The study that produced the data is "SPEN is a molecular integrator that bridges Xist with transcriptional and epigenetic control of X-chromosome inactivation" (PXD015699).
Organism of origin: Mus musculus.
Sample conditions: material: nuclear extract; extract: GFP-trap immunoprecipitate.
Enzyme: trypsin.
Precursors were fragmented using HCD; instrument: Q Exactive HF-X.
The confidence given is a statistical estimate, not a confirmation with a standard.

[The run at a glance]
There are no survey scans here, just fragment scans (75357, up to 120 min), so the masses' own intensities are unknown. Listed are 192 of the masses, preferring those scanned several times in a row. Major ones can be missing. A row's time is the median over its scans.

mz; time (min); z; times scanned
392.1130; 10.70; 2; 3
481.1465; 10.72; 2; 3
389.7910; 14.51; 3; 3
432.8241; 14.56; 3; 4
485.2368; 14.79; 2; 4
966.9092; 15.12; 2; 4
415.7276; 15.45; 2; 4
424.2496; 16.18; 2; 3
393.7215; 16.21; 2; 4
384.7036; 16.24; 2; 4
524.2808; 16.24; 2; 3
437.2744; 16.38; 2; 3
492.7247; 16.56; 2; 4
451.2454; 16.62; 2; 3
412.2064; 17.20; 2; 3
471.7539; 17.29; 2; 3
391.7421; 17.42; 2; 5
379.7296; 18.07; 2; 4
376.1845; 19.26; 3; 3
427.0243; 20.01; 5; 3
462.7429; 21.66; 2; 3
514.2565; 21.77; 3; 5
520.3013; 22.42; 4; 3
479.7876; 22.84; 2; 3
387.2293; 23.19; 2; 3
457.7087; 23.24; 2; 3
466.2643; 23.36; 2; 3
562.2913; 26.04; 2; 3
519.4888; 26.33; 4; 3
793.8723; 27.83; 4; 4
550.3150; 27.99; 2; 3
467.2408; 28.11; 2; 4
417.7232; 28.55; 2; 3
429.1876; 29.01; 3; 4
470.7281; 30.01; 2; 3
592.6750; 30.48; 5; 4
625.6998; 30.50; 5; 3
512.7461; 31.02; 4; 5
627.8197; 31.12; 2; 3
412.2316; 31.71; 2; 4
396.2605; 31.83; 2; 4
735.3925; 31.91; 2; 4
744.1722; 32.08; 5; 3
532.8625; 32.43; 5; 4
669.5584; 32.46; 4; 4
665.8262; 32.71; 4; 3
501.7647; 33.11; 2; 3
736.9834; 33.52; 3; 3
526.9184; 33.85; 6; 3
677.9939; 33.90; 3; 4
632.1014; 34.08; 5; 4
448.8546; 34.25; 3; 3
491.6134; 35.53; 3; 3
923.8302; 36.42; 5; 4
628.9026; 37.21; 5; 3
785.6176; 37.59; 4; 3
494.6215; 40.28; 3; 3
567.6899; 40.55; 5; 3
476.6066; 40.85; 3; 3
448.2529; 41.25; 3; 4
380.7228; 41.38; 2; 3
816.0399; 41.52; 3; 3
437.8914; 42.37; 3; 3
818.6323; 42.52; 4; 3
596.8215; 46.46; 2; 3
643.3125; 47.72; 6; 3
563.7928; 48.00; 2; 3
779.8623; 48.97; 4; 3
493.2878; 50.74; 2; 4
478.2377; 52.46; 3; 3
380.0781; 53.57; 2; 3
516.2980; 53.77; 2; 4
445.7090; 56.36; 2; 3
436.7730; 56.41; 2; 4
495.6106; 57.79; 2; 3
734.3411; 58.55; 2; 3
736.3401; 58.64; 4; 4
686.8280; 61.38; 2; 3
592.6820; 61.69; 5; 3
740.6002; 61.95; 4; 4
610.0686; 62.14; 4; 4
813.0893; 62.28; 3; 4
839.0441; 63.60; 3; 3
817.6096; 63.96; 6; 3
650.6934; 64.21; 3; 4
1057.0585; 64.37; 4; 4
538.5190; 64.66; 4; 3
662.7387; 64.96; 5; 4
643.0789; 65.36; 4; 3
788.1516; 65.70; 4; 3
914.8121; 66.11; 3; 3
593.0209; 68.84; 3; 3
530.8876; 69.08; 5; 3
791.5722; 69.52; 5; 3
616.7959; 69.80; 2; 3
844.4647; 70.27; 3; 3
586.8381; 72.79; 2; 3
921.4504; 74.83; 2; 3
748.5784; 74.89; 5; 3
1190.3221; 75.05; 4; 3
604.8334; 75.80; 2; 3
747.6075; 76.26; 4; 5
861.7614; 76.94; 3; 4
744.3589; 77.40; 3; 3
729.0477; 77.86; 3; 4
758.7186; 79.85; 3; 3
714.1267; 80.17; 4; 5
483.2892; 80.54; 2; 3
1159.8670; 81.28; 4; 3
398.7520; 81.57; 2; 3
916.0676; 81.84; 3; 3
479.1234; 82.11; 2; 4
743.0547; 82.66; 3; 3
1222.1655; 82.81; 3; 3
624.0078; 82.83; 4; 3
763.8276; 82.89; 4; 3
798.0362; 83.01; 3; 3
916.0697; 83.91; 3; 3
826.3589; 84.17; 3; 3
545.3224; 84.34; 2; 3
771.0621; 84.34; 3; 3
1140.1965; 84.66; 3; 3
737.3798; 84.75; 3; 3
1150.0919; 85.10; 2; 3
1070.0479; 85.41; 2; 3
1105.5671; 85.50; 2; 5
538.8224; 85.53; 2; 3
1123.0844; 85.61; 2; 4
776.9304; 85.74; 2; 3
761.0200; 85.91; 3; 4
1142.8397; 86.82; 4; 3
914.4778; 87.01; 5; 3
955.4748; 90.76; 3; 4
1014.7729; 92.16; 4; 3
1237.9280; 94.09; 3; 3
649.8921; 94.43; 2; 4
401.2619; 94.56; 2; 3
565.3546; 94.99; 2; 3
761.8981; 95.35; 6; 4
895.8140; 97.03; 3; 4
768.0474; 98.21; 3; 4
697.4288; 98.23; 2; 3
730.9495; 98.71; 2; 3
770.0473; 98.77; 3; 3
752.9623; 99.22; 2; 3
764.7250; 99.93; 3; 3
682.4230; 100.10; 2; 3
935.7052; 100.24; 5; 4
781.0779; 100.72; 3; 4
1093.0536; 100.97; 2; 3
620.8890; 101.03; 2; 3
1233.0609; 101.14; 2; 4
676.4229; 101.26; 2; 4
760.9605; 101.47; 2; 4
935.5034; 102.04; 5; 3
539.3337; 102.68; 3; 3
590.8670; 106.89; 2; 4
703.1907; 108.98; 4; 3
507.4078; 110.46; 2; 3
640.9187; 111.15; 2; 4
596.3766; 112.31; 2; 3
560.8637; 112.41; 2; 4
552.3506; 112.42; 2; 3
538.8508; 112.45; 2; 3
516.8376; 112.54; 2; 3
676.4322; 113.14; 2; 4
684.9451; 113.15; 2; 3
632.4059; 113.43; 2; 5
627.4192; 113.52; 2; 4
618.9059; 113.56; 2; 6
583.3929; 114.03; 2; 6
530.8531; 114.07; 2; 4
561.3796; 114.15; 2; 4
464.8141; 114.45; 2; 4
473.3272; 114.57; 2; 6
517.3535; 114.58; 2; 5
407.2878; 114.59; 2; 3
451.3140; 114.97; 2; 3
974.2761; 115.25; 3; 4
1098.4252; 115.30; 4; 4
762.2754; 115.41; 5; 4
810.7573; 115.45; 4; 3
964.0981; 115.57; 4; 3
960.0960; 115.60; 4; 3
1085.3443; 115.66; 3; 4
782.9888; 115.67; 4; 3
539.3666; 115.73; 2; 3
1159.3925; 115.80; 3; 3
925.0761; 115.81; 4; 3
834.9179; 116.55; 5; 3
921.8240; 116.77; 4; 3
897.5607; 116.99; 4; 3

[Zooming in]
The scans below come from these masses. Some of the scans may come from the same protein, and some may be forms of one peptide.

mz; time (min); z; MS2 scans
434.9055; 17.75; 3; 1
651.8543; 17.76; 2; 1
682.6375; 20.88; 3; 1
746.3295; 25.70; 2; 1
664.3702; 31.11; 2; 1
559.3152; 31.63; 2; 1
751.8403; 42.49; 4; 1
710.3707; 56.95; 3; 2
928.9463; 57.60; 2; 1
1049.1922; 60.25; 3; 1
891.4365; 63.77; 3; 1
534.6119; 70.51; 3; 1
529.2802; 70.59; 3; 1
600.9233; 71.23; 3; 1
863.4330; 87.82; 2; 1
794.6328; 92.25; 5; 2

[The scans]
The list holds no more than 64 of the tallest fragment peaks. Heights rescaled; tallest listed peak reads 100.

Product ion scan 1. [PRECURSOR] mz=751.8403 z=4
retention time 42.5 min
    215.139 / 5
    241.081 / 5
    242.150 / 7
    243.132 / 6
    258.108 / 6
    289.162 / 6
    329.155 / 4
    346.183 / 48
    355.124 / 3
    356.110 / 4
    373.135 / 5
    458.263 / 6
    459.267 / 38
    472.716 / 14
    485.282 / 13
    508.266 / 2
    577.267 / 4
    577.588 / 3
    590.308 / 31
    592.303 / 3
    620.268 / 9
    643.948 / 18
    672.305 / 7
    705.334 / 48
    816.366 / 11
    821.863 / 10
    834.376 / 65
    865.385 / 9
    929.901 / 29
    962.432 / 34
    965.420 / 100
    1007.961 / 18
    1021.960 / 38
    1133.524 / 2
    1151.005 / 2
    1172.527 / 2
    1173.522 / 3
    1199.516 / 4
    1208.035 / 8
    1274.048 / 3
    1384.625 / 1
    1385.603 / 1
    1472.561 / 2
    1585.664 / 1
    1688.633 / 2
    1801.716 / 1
Best candidate: KLTDTSKDDENHEESEALQEDMLGNR
Reliability: 0.99
From: Cell division cycle and apoptosis regulator protein 1 (Ccar1, Q8CH18)
Peak assignments:
965.420	b17^2
834.376	y7
705.334	y6
346.183	y3
1021.960	b18^2
459.267	y4
962.432	y8
590.308	y5
929.901	b16^2
643.948	b17^3
472.716	y8-H2O^2
816.366	y7-H2O
821.863	b14^2
865.385	b15^2
620.268	b16^3
1208.035	b21^2
242.150	internal LQ
458.263	b4
289.162	y2
258.108	internal QE
215.139	internal LT
373.135	internal QED
329.155	y3-NH3
1199.516	b21-NH3^2
355.124	internal QED-H2O
1274.048	y22^2
1133.524	b10
1384.625	b12

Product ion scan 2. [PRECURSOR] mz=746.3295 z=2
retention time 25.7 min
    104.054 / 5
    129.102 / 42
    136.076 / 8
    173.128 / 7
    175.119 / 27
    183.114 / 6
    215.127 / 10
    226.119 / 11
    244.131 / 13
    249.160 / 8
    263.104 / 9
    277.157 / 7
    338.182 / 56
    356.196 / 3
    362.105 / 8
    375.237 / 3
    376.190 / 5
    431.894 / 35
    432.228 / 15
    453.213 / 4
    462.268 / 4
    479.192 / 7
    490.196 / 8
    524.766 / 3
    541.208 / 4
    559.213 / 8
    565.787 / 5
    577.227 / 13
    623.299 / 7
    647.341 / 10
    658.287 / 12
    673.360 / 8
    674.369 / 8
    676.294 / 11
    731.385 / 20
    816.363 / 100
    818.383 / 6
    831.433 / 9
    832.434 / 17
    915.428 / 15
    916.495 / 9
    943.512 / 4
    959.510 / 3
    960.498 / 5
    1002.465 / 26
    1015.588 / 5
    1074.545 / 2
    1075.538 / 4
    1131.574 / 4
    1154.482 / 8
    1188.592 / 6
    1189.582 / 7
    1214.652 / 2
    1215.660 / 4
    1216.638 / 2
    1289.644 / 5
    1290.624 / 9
Best candidate: MDDKSVPHEDYR
Reliability: 0.99
From: Myelin expression factor 2 (Myef2, Q8C854)
Peak assignments:
816.363	y6
338.182	y2
175.119	y1
1002.465	y8
915.428	y7
244.131	internal DK
577.227	b5
658.287	b6-H2O
676.294	b6
1154.482	b10
136.076	Y immonium
490.196	b4
362.105	b3
559.213	b5-H2O
623.299	y10^2
479.192	internal PHED
565.787	y9^2
104.054	M immonium
453.213	y3

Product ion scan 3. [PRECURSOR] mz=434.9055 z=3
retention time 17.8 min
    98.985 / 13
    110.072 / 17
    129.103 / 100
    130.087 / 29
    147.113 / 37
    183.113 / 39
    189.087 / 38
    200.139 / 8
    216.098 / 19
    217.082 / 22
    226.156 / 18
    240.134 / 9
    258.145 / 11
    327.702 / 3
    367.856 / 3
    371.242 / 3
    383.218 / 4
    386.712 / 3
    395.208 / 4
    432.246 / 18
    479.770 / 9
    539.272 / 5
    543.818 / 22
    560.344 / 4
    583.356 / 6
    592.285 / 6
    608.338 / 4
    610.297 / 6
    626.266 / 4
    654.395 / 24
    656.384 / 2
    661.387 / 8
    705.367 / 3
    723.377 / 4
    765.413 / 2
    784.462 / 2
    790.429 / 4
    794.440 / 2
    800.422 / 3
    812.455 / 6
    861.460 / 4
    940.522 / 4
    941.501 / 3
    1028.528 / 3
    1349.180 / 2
Best candidate: SEKVRAEVEQK
Reliability: 0.99
From: Cell division cycle and apoptosis regulator protein 1 (Ccar1, Q8CH18)
Peak assignments:
129.103	y1-H2O
189.087	a2
147.113	y1
130.087	y1-NH3
217.082	b2
543.818	y9^2
258.145	y2-NH3
479.770	y8^2
940.522	y8-H2O
608.338	y10^2
941.501	y8-NH3
800.422	b7

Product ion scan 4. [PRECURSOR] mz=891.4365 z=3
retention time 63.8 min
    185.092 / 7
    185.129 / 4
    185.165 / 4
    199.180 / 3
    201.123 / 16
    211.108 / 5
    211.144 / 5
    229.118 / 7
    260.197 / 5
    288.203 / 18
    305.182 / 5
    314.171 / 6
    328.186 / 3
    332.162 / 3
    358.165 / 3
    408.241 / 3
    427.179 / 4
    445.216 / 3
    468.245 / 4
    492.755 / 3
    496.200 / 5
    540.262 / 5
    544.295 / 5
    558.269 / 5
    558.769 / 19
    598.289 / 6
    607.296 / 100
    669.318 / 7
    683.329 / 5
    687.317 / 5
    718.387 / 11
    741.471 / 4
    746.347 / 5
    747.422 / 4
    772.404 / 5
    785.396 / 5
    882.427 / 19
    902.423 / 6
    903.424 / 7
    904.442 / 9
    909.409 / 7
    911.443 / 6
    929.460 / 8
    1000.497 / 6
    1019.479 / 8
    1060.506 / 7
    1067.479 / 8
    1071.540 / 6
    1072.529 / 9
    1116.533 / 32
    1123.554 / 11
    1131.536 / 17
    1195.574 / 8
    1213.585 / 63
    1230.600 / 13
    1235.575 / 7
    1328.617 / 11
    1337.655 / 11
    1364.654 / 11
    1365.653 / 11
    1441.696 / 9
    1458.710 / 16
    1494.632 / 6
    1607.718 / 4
Best candidate: EVESLEKNMAVLDPPDADHLYSAK selected as M+1
Reliability: 0.99
From: Cell division cycle and apoptosis regulator protein 1 (Ccar1, Q8CH18)
Peak assignments:
607.296	y11^2
1213.585	y11
1116.533	y10
558.769	y10^2
1131.536	b10
1458.710	b13
201.123	a2
1230.600	b11
1328.617	y12
718.387	y6
904.442	y8
1441.696	y13
929.460	b8
1195.574	y11-H2O
1019.479	y9
229.118	b2
1060.506	b9
911.443	b8-H2O
598.289	y11-H2O^2
305.182	y3
687.317	b6
540.262	b5-H2O
211.108	b2-H2O
427.179	b4-H2O
468.245	y4
328.186	internal VLD
358.165	b3

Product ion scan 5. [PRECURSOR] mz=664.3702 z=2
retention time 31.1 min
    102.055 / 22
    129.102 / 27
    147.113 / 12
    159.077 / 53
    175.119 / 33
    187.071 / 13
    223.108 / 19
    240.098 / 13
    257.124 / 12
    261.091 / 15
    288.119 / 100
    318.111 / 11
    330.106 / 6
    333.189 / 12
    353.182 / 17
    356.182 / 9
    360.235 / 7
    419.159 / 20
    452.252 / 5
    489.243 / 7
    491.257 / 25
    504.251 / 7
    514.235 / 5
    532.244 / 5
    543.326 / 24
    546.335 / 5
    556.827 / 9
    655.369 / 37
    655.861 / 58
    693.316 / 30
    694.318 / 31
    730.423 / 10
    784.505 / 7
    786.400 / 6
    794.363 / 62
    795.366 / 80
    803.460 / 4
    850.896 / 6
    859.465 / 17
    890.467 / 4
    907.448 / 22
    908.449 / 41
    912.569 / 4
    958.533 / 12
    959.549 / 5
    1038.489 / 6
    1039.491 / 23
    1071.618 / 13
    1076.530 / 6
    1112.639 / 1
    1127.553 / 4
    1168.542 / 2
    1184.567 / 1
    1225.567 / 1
Best candidate: QQLVEKLQGER
Reliability: 0.99
From: Cell division cycle and apoptosis regulator protein 1 (Ccar1, Q8CH18)
Peak assignments:
655.861	precursor-NH3^2
655.369	precursor-H2O^2
175.119	y1
102.055	E immonium
859.465	y7
353.182	b3-NH3
240.098	b2-NH3
1071.618	y9
958.533	y8
257.124	b2
730.423	y6
489.243	y4
452.252	b4-NH3
Further peaks fit a co-eluting peptide: TGEMLTSDSASAR (2+, m/z 663.30): b2 159.077, b3 288.119, y3 333.189, b4 419.159, y5 491.257, b5 532.244, y7 693.316, y8 794.363, y9 907.448, y10 1038.489

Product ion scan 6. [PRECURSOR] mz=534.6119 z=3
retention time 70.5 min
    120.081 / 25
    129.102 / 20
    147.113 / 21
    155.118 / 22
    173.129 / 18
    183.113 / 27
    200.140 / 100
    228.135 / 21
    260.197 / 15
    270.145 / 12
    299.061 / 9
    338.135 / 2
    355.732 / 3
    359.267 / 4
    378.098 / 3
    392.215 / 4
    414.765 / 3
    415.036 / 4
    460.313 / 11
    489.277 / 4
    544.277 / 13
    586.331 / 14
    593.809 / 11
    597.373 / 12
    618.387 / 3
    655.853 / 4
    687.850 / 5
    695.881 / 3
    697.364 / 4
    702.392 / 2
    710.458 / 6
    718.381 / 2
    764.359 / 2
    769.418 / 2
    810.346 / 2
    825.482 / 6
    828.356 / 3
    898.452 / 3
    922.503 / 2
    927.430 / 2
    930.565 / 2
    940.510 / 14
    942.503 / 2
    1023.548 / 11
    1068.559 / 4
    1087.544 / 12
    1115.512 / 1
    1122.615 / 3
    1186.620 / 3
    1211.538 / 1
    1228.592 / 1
Best candidate: NLSTVM(ox)DDIHTVLK
Reliability: 0.99
From: Cell division cycle and apoptosis regulator protein 1 (Ccar1, Q8CH18)
Peak assignments:
200.140	a2
147.113	y1
228.135	b2
129.102	y1-H2O
260.197	y2
940.510	y8
544.277	y9^2
1087.544	y9
597.373	y5
1023.548	y9-CH4SO
593.809	y10^2
460.313	y4
825.482	y7
710.458	y6
687.850	y12^2
359.267	y3
655.853	y12-CH4SO^2
355.732	y6^2
378.098	internal M(ox)DD
1122.615	y10-CH4SO
1186.620	y10
922.503	y8-H2O

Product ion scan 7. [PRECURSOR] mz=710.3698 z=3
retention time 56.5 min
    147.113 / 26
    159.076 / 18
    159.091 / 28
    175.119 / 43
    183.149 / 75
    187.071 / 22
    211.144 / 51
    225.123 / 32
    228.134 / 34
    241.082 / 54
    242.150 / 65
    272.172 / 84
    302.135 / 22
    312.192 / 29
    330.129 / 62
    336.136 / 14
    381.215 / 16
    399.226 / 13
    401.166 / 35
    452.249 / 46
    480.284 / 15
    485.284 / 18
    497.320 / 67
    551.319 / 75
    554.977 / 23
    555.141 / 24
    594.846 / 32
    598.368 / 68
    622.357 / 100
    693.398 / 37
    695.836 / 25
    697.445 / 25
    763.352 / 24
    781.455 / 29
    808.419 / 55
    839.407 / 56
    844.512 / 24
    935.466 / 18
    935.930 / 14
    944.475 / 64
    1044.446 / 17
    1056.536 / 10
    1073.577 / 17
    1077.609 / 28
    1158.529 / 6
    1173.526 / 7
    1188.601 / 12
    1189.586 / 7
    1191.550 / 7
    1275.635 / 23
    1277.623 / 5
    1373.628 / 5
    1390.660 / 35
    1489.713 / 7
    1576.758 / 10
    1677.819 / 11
Best candidate: LQPLTSVDSDNDFVTPKPR
Reliability: 0.99
From: Condensin complex subunit 1 (Ncapd2, Q8K2Z4)
Peak assignments:
622.357	b6-H2O
272.172	y2
183.149	internal PL-CO
598.368	y5
497.320	y4
242.150	b2
944.475	y17^2
839.407	y15^2
211.144	internal PL
175.119	y1
1390.660	y12
225.123	b2-NH3
312.192	internal PLT
695.836	y12^2
697.445	y6
844.512	y7
1275.635	y11
302.135	internal SVD
935.466	y17-H2O^2
1073.577	y9
399.226	internal PLTS
1188.601	y10
1677.819	y15
1576.758	y14
1489.713	y13
1373.628	y12-NH3

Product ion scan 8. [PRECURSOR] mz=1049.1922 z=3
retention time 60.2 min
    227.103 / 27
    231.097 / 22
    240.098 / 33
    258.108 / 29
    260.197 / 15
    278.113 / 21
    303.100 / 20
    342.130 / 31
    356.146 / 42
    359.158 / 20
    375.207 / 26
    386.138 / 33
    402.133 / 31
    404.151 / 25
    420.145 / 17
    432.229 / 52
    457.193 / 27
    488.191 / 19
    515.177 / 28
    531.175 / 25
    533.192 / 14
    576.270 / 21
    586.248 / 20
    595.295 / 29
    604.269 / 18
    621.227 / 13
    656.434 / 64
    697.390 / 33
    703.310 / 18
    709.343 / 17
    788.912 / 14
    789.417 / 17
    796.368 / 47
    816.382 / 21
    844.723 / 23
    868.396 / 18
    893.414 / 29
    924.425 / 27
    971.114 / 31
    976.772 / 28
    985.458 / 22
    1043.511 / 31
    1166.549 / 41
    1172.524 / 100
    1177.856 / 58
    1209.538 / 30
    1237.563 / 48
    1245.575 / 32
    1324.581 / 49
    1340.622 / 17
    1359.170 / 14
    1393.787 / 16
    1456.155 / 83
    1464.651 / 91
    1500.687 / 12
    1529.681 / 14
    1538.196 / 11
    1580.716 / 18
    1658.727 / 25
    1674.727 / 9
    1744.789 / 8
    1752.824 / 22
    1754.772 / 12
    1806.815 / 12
Best candidate: GKDEAMAIGGHWSPSLDGPNPEKDPSVLIK
Reliability: 0.60
Other contenders: something else (prob. 0.40)
From: Cell division cycle and apoptosis regulator protein 1 (Ccar1, Q8CH18), if the peptide is right
Peak assignments:
656.434	y6
697.390	y13^2
1245.575	b24^2
1043.511	precursor-NH3^3
1752.824	b17
816.382	b8
703.310	b7
868.396	b17-NH3^2
1340.622	b13
1393.787	y13
260.197	y2

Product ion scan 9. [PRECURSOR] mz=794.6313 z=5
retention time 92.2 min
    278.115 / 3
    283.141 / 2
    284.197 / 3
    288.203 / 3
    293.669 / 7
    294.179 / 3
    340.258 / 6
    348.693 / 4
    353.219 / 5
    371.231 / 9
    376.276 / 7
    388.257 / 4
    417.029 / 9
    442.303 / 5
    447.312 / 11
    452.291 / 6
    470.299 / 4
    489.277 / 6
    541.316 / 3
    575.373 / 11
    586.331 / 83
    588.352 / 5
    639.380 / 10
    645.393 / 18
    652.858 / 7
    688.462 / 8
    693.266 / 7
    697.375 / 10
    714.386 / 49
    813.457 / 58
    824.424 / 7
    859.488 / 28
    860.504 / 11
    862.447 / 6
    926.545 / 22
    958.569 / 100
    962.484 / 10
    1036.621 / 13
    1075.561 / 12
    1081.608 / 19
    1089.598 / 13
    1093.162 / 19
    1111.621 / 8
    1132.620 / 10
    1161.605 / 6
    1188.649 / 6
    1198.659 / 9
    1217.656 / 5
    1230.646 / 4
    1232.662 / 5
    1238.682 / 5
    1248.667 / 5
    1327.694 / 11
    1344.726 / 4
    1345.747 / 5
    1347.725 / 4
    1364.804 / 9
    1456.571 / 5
Best candidate: LLLPTPTIKQESKDGEENVGLIVYNGAMVDVGSLLQK
Reliability: 0.90
From: Cell division cycle and apoptosis regulator protein 1 (Ccar1, Q8CH18)
Peak assignments:
958.569	y9
859.488	y8
645.393	y6
1089.598	y10
1075.561	b20^2
371.231	y3-NH3
340.258	b3
1188.649	b22^2
1217.656	y12
388.257	y3
541.316	b15^3
284.197	internal GLI

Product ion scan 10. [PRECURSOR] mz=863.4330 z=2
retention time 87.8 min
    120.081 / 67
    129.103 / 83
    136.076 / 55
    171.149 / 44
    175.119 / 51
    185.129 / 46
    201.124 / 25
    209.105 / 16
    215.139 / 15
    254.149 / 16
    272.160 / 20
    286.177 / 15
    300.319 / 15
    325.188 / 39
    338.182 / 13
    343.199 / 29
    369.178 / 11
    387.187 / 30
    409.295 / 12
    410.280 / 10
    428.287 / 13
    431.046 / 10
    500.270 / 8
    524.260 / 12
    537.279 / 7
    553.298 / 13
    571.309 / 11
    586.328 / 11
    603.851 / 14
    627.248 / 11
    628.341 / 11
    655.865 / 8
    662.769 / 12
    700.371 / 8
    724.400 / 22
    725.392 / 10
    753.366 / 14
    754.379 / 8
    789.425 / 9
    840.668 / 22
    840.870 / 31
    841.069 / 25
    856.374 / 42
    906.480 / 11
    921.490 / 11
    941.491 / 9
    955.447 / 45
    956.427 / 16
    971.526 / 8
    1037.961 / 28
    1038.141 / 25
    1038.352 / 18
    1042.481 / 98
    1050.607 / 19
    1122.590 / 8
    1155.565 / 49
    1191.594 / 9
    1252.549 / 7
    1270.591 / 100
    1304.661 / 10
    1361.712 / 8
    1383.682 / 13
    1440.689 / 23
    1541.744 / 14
Best candidate: ALTGIDLSVCTQWYR
Reliability: 0.99
From: Cell division cycle and apoptosis regulator protein 1 (Ccar1, Q8CH18)
Peak assignments:
1270.591	y10
1042.481	y8
136.076	Y immonium
175.119	y1
1155.565	y9
185.129	b2
955.447	y7
856.374	y6
325.188	b4-H2O
387.187	internal TGID
343.199	b4
201.124	internal LS
1440.689	y12
272.160	internal LTG
254.149	internal LTG-H2O
286.177	b3
215.139	internal LT
1541.744	y13
753.366	y5
338.182	y2
1383.682	y11
553.298	b6-H2O
524.260	y3
571.309	b6

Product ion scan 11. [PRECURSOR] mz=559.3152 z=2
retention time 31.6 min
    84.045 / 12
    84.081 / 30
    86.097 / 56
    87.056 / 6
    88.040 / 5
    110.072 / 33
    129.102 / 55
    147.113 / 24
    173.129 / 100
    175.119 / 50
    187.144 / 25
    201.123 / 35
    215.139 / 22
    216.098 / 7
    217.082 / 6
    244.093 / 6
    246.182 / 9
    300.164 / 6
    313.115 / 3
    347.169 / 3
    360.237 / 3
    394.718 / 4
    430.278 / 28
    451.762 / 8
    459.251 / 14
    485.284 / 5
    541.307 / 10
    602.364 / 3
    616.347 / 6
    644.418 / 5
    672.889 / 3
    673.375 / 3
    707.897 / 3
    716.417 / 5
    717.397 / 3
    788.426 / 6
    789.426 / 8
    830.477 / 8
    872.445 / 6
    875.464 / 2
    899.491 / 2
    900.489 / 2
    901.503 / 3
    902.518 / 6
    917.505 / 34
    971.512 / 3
Best candidate: SLSGELREVK
Reliability: 0.99
From: Cell division cycle and apoptosis regulator protein 1 (Ccar1, Q8CH18)
Peak assignments:
173.129	a2
86.097	L/I immonium
129.102	y1-H2O
201.123	b2
917.505	y8
84.081	K-NH3 immonium
147.113	y1
459.251	y8^2
84.045	E-H2O immonium
246.182	y2
830.477	y7
872.445	b8
644.418	y5
971.512	b9
900.489	y8-NH3
899.491	y8-H2O

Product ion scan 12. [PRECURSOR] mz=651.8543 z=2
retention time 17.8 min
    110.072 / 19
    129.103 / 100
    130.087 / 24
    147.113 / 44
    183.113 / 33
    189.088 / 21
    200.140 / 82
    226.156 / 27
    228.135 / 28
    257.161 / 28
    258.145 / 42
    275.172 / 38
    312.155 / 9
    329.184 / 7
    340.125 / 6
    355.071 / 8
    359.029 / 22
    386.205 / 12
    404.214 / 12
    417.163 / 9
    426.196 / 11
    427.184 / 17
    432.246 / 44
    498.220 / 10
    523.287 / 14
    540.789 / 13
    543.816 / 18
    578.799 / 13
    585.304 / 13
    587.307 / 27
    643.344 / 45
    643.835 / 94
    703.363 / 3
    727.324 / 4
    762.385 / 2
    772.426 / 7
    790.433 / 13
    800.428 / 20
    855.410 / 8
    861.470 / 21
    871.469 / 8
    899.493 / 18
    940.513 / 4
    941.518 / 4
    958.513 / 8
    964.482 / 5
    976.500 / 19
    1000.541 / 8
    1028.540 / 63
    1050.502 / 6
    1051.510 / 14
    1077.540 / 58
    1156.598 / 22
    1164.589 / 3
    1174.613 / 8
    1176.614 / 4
The same neutral mass as scan 3, at another charge and at about the same time. Recurring here: scan 3's b7, y1 and y9^2.
Best candidate: SEKVRAEVEQK
Reliability: 0.99
From: Cell division cycle and apoptosis regulator protein 1 (Ccar1, Q8CH18)
Peak assignments:
129.103	y1-H2O
1028.540	b9
643.344	precursor-NH3^2
147.113	y1
258.145	y2-NH3
275.172	y2
257.161	y2-H2O
130.087	y1-NH3
1156.598	b10
189.088	a2
800.428	b7
899.493	b8
543.816	y9^2
578.799	b10^2
386.205	y3-H2O
404.214	y3
1000.541	a9
941.518	y8-H2O+i
940.513	y8-H2O
703.363	y6
Further peaks fit a co-eluting peptide: QVTDAETKPKST (2+, m/z 652.84): b2 228.135, b3 329.184, y4 432.246, y7 790.433, y8 861.470, y9 976.500, y10 1077.540, y11 1176.614

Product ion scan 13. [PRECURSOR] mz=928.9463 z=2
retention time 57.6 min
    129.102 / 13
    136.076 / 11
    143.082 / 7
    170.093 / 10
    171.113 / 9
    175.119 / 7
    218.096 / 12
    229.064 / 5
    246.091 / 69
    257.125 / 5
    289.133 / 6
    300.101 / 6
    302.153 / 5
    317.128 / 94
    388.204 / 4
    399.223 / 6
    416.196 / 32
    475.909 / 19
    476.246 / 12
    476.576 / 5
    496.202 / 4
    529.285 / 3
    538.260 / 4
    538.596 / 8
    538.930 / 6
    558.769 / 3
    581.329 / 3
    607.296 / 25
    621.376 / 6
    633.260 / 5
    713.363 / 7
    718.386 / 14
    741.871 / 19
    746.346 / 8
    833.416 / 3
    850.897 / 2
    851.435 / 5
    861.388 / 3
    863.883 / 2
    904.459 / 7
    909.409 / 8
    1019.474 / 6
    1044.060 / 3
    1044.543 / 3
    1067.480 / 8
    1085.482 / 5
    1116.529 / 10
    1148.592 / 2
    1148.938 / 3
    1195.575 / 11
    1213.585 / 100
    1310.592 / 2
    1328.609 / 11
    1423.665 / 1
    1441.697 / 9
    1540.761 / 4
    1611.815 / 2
Best candidate: NMAVLDPPDADHLYSAK
Reliability: 0.99
From: Cell division cycle and apoptosis regulator protein 1 (Ccar1, Q8CH18)
Peak assignments:
1213.585	y11
317.128	b3
246.091	b2
416.196	b4
607.296	y11^2
718.386	y6
129.102	y1-H2O
218.096	a2
136.076	Y immonium
1195.575	y11-H2O
1328.609	y12
1116.529	y10
1441.697	y13
171.113	internal AV
904.459	y8
1019.474	y9
300.101	b3-NH3
289.133	a3
399.223	internal AVLD
633.260	internal PPDADH
302.153	internal MAV
229.064	b2-NH3
496.202	internal PPDAD
1540.761	y14
388.204	a4
529.285	b5
558.769	y10^2
833.416	y7
581.329	y5
1310.592	y12-H2O
1611.815	y15

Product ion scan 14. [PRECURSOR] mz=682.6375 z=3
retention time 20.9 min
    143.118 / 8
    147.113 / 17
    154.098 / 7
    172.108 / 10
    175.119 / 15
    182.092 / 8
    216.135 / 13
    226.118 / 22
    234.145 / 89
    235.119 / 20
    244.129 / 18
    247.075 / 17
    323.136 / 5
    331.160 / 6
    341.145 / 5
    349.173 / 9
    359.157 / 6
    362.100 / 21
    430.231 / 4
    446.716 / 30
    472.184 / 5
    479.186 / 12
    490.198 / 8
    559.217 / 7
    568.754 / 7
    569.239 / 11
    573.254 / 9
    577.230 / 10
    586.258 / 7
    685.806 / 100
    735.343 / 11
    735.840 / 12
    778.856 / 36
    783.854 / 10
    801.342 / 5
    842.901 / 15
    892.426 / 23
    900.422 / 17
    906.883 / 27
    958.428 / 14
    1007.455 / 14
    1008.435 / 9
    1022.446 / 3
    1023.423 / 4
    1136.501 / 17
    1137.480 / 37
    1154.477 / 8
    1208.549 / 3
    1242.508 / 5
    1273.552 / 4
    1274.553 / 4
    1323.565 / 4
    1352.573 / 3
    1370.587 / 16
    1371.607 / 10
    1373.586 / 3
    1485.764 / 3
Compared with scan 2, this peptide measures about 554.25 Da heavier. The peaks in common include scan 2's b3, b4, b5 and b10. Shifted by that mass, divided by the ion's charge: scan 2's y2 to 892.426 (y7 here), y3 to 1007.455 (y8 here), y6 to 1370.587 (y11 here), y9^2 to 842.901 (y14^2 here), y10^2 to 900.422 (y15^2 here).
Best candidate: MDDKSVPHEDYRSHDSK
Reliability: 0.99
From: Myelin expression factor 2 (Myef2, Q8C854)
Peak assignments:
685.806	y11^2
234.145	y2
778.856	y13^2
446.716	y7^2
906.883	b15^2
892.426	y7
362.100	b3
235.119	internal PH
244.129	internal DK
147.113	y1
1136.501	y9
247.075	b2
900.422	y15^2
1370.587	y11
842.901	y14^2
1007.455	y8
216.135	y2-H2O
735.840	y12^2+i
479.186	internal PHED
735.343	y12^2
577.230	b5
573.254	y5
349.173	y3
490.198	b4
1154.477	b10
559.217	b5-H2O
568.754	y9^2
331.160	y3-H2O
359.157	internal DDK
472.184	b4-H2O
430.231	internal DKSV
1274.553	y10+i
1273.552	y10

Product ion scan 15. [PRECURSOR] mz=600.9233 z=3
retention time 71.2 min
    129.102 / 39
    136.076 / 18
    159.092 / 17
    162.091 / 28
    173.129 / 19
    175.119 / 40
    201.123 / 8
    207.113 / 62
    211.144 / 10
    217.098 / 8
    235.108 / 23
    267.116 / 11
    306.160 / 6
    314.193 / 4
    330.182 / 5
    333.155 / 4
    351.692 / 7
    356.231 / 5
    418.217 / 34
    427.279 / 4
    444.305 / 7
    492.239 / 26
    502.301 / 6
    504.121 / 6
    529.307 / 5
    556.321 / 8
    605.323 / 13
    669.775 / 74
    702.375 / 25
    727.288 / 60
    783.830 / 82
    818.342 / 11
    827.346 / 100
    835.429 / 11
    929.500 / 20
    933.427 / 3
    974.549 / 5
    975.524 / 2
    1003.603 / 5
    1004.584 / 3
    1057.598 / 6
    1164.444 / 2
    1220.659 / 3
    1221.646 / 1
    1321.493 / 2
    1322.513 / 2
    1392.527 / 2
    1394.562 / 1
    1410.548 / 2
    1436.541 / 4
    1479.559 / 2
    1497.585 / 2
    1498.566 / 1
Best candidate: FSLDCPSCDMM(ox)E(-h2o)LRR
Reliability: 0.45
Other contenders: FSLDCPS(-h2o)CDMM(ox)ELRR (prob. 0.20); FSLDCPSCD(-h2o)MM(ox)ELRR (prob. 0.15); FSLDCPSCDM(ox)ME(-h2o)LRR (prob. 0.05)
From: Cell division cycle and apoptosis regulator protein 1 (Ccar1, Q8CH18)
Peak assignments for the first candidate:
827.346	y14^2
783.830	y13^2
669.775	y11^2
207.113	a2
727.288	y12^2
175.119	y1
702.375	y5
235.108	b2
173.129	internal SL-CO
818.342	y14-H2O^2
217.098	b2-H2O
201.123	internal SL
444.305	y3
351.692	y5^2
330.182	b3-H2O
427.279	y3-NH3
1436.541	y12-NH3
314.193	y2-NH3

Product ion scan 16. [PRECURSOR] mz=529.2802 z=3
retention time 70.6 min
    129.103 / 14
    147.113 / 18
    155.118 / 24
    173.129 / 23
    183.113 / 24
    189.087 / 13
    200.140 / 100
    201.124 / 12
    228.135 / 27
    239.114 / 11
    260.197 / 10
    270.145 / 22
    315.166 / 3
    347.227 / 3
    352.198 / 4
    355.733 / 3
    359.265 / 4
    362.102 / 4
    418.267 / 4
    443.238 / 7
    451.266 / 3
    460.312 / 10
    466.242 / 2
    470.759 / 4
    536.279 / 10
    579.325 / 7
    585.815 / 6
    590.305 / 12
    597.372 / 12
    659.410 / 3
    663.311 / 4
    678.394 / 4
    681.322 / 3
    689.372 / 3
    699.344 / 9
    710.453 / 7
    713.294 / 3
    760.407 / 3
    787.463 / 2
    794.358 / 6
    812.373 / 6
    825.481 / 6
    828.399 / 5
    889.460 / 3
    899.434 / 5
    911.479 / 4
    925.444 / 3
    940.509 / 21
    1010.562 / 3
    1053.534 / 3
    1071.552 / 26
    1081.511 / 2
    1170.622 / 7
Relative to scan 6, this peptide measures about 16.00 Da lighter. Recurring here: that scan's y2, y3, y4, y5, y6, y6^2, y7 and y8. Moved by the same mass, divided by the ion's charge: scan 6's y9 to 1071.552, y9^2 to 536.279, y10 to 1170.622, y10^2 to 585.815.
Best candidate: NLSTVMDDIHTVLK
Reliability: 0.99
From: Cell division cycle and apoptosis regulator protein 1 (Ccar1, Q8CH18)
Peak assignments:
200.140	a2
228.135	b2
1071.552	y9
183.113	internal LS-H2O
173.129	internal LS-CO
940.509	y8
147.113	y1
129.103	y1-H2O
189.087	internal ST
597.372	y5
201.124	internal LS
239.114	internal HT
260.197	y2
536.279	y9^2
460.312	y4
710.453	y6
1170.622	y10
825.481	y7
585.815	y10^2
470.759	y8^2
352.198	internal IHT
359.265	y3
362.102	internal MDD
1053.534	y9-H2O
355.733	y6^2
451.266	internal IHTV
315.166	b3

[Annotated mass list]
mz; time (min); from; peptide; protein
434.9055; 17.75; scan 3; SEKVRAEVEQK; Ccar1
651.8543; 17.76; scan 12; SEKVRAEVEQK; Ccar1
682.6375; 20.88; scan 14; MDDKSVPHEDYRSHDSK; Myef2
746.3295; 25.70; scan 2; MDDKSVPHEDYR; Myef2
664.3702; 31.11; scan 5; QQLVEKLQGER; Ccar1
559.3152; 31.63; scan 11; SLSGELREVK; Ccar1
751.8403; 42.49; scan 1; KLTDTSKDDENHEESEALQEDMLGNR; Ccar1
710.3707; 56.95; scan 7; LQPLTSVDSDNDFVTPKPR; Ncapd2
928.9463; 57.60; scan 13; NMAVLDPPDADHLYSAK; Ccar1
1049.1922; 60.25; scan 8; GKDEAMAIGGHWSPSLDGPNPEKDPSVLIK (uncertain); Ccar1, if the peptide is right
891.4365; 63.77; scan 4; EVESLEKNMAVLDPPDADHLYSAK selected as M+1; Ccar1
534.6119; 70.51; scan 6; NLSTVM(ox)DDIHTVLK; Ccar1
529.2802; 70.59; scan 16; NLSTVMDDIHTVLK; Ccar1
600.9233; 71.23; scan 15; FSLDCPSCDMM(ox)E(-h2o)LRR (site uncertain); Ccar1
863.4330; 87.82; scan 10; ALTGIDLSVCTQWYR; Ccar1
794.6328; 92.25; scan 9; LLLPTPTIKQESKDGEENVGLIVYNGAMVDVGSLLQK; Ccar1

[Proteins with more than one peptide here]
- Scans 1, 3, 4, 5, 6, 9, 10, 11, 12, 13, 15 and 16: 10 peptides of Cell division cycle and apoptosis regulator protein 1 (Ccar1, Q8CH18). These scans cover residues 366-380, 422-445, 527-541, 592-602, 974-1036, 1040-1050, 1074-1083 and 1113-1126 of its 1146 residues. Scan 8 may belong here too.
- Scans 2 and 14: 2 peptides of Myelin expression factor 2 (Myef2, Q8C854). These scans cover residues 298-314 of its 591 residues.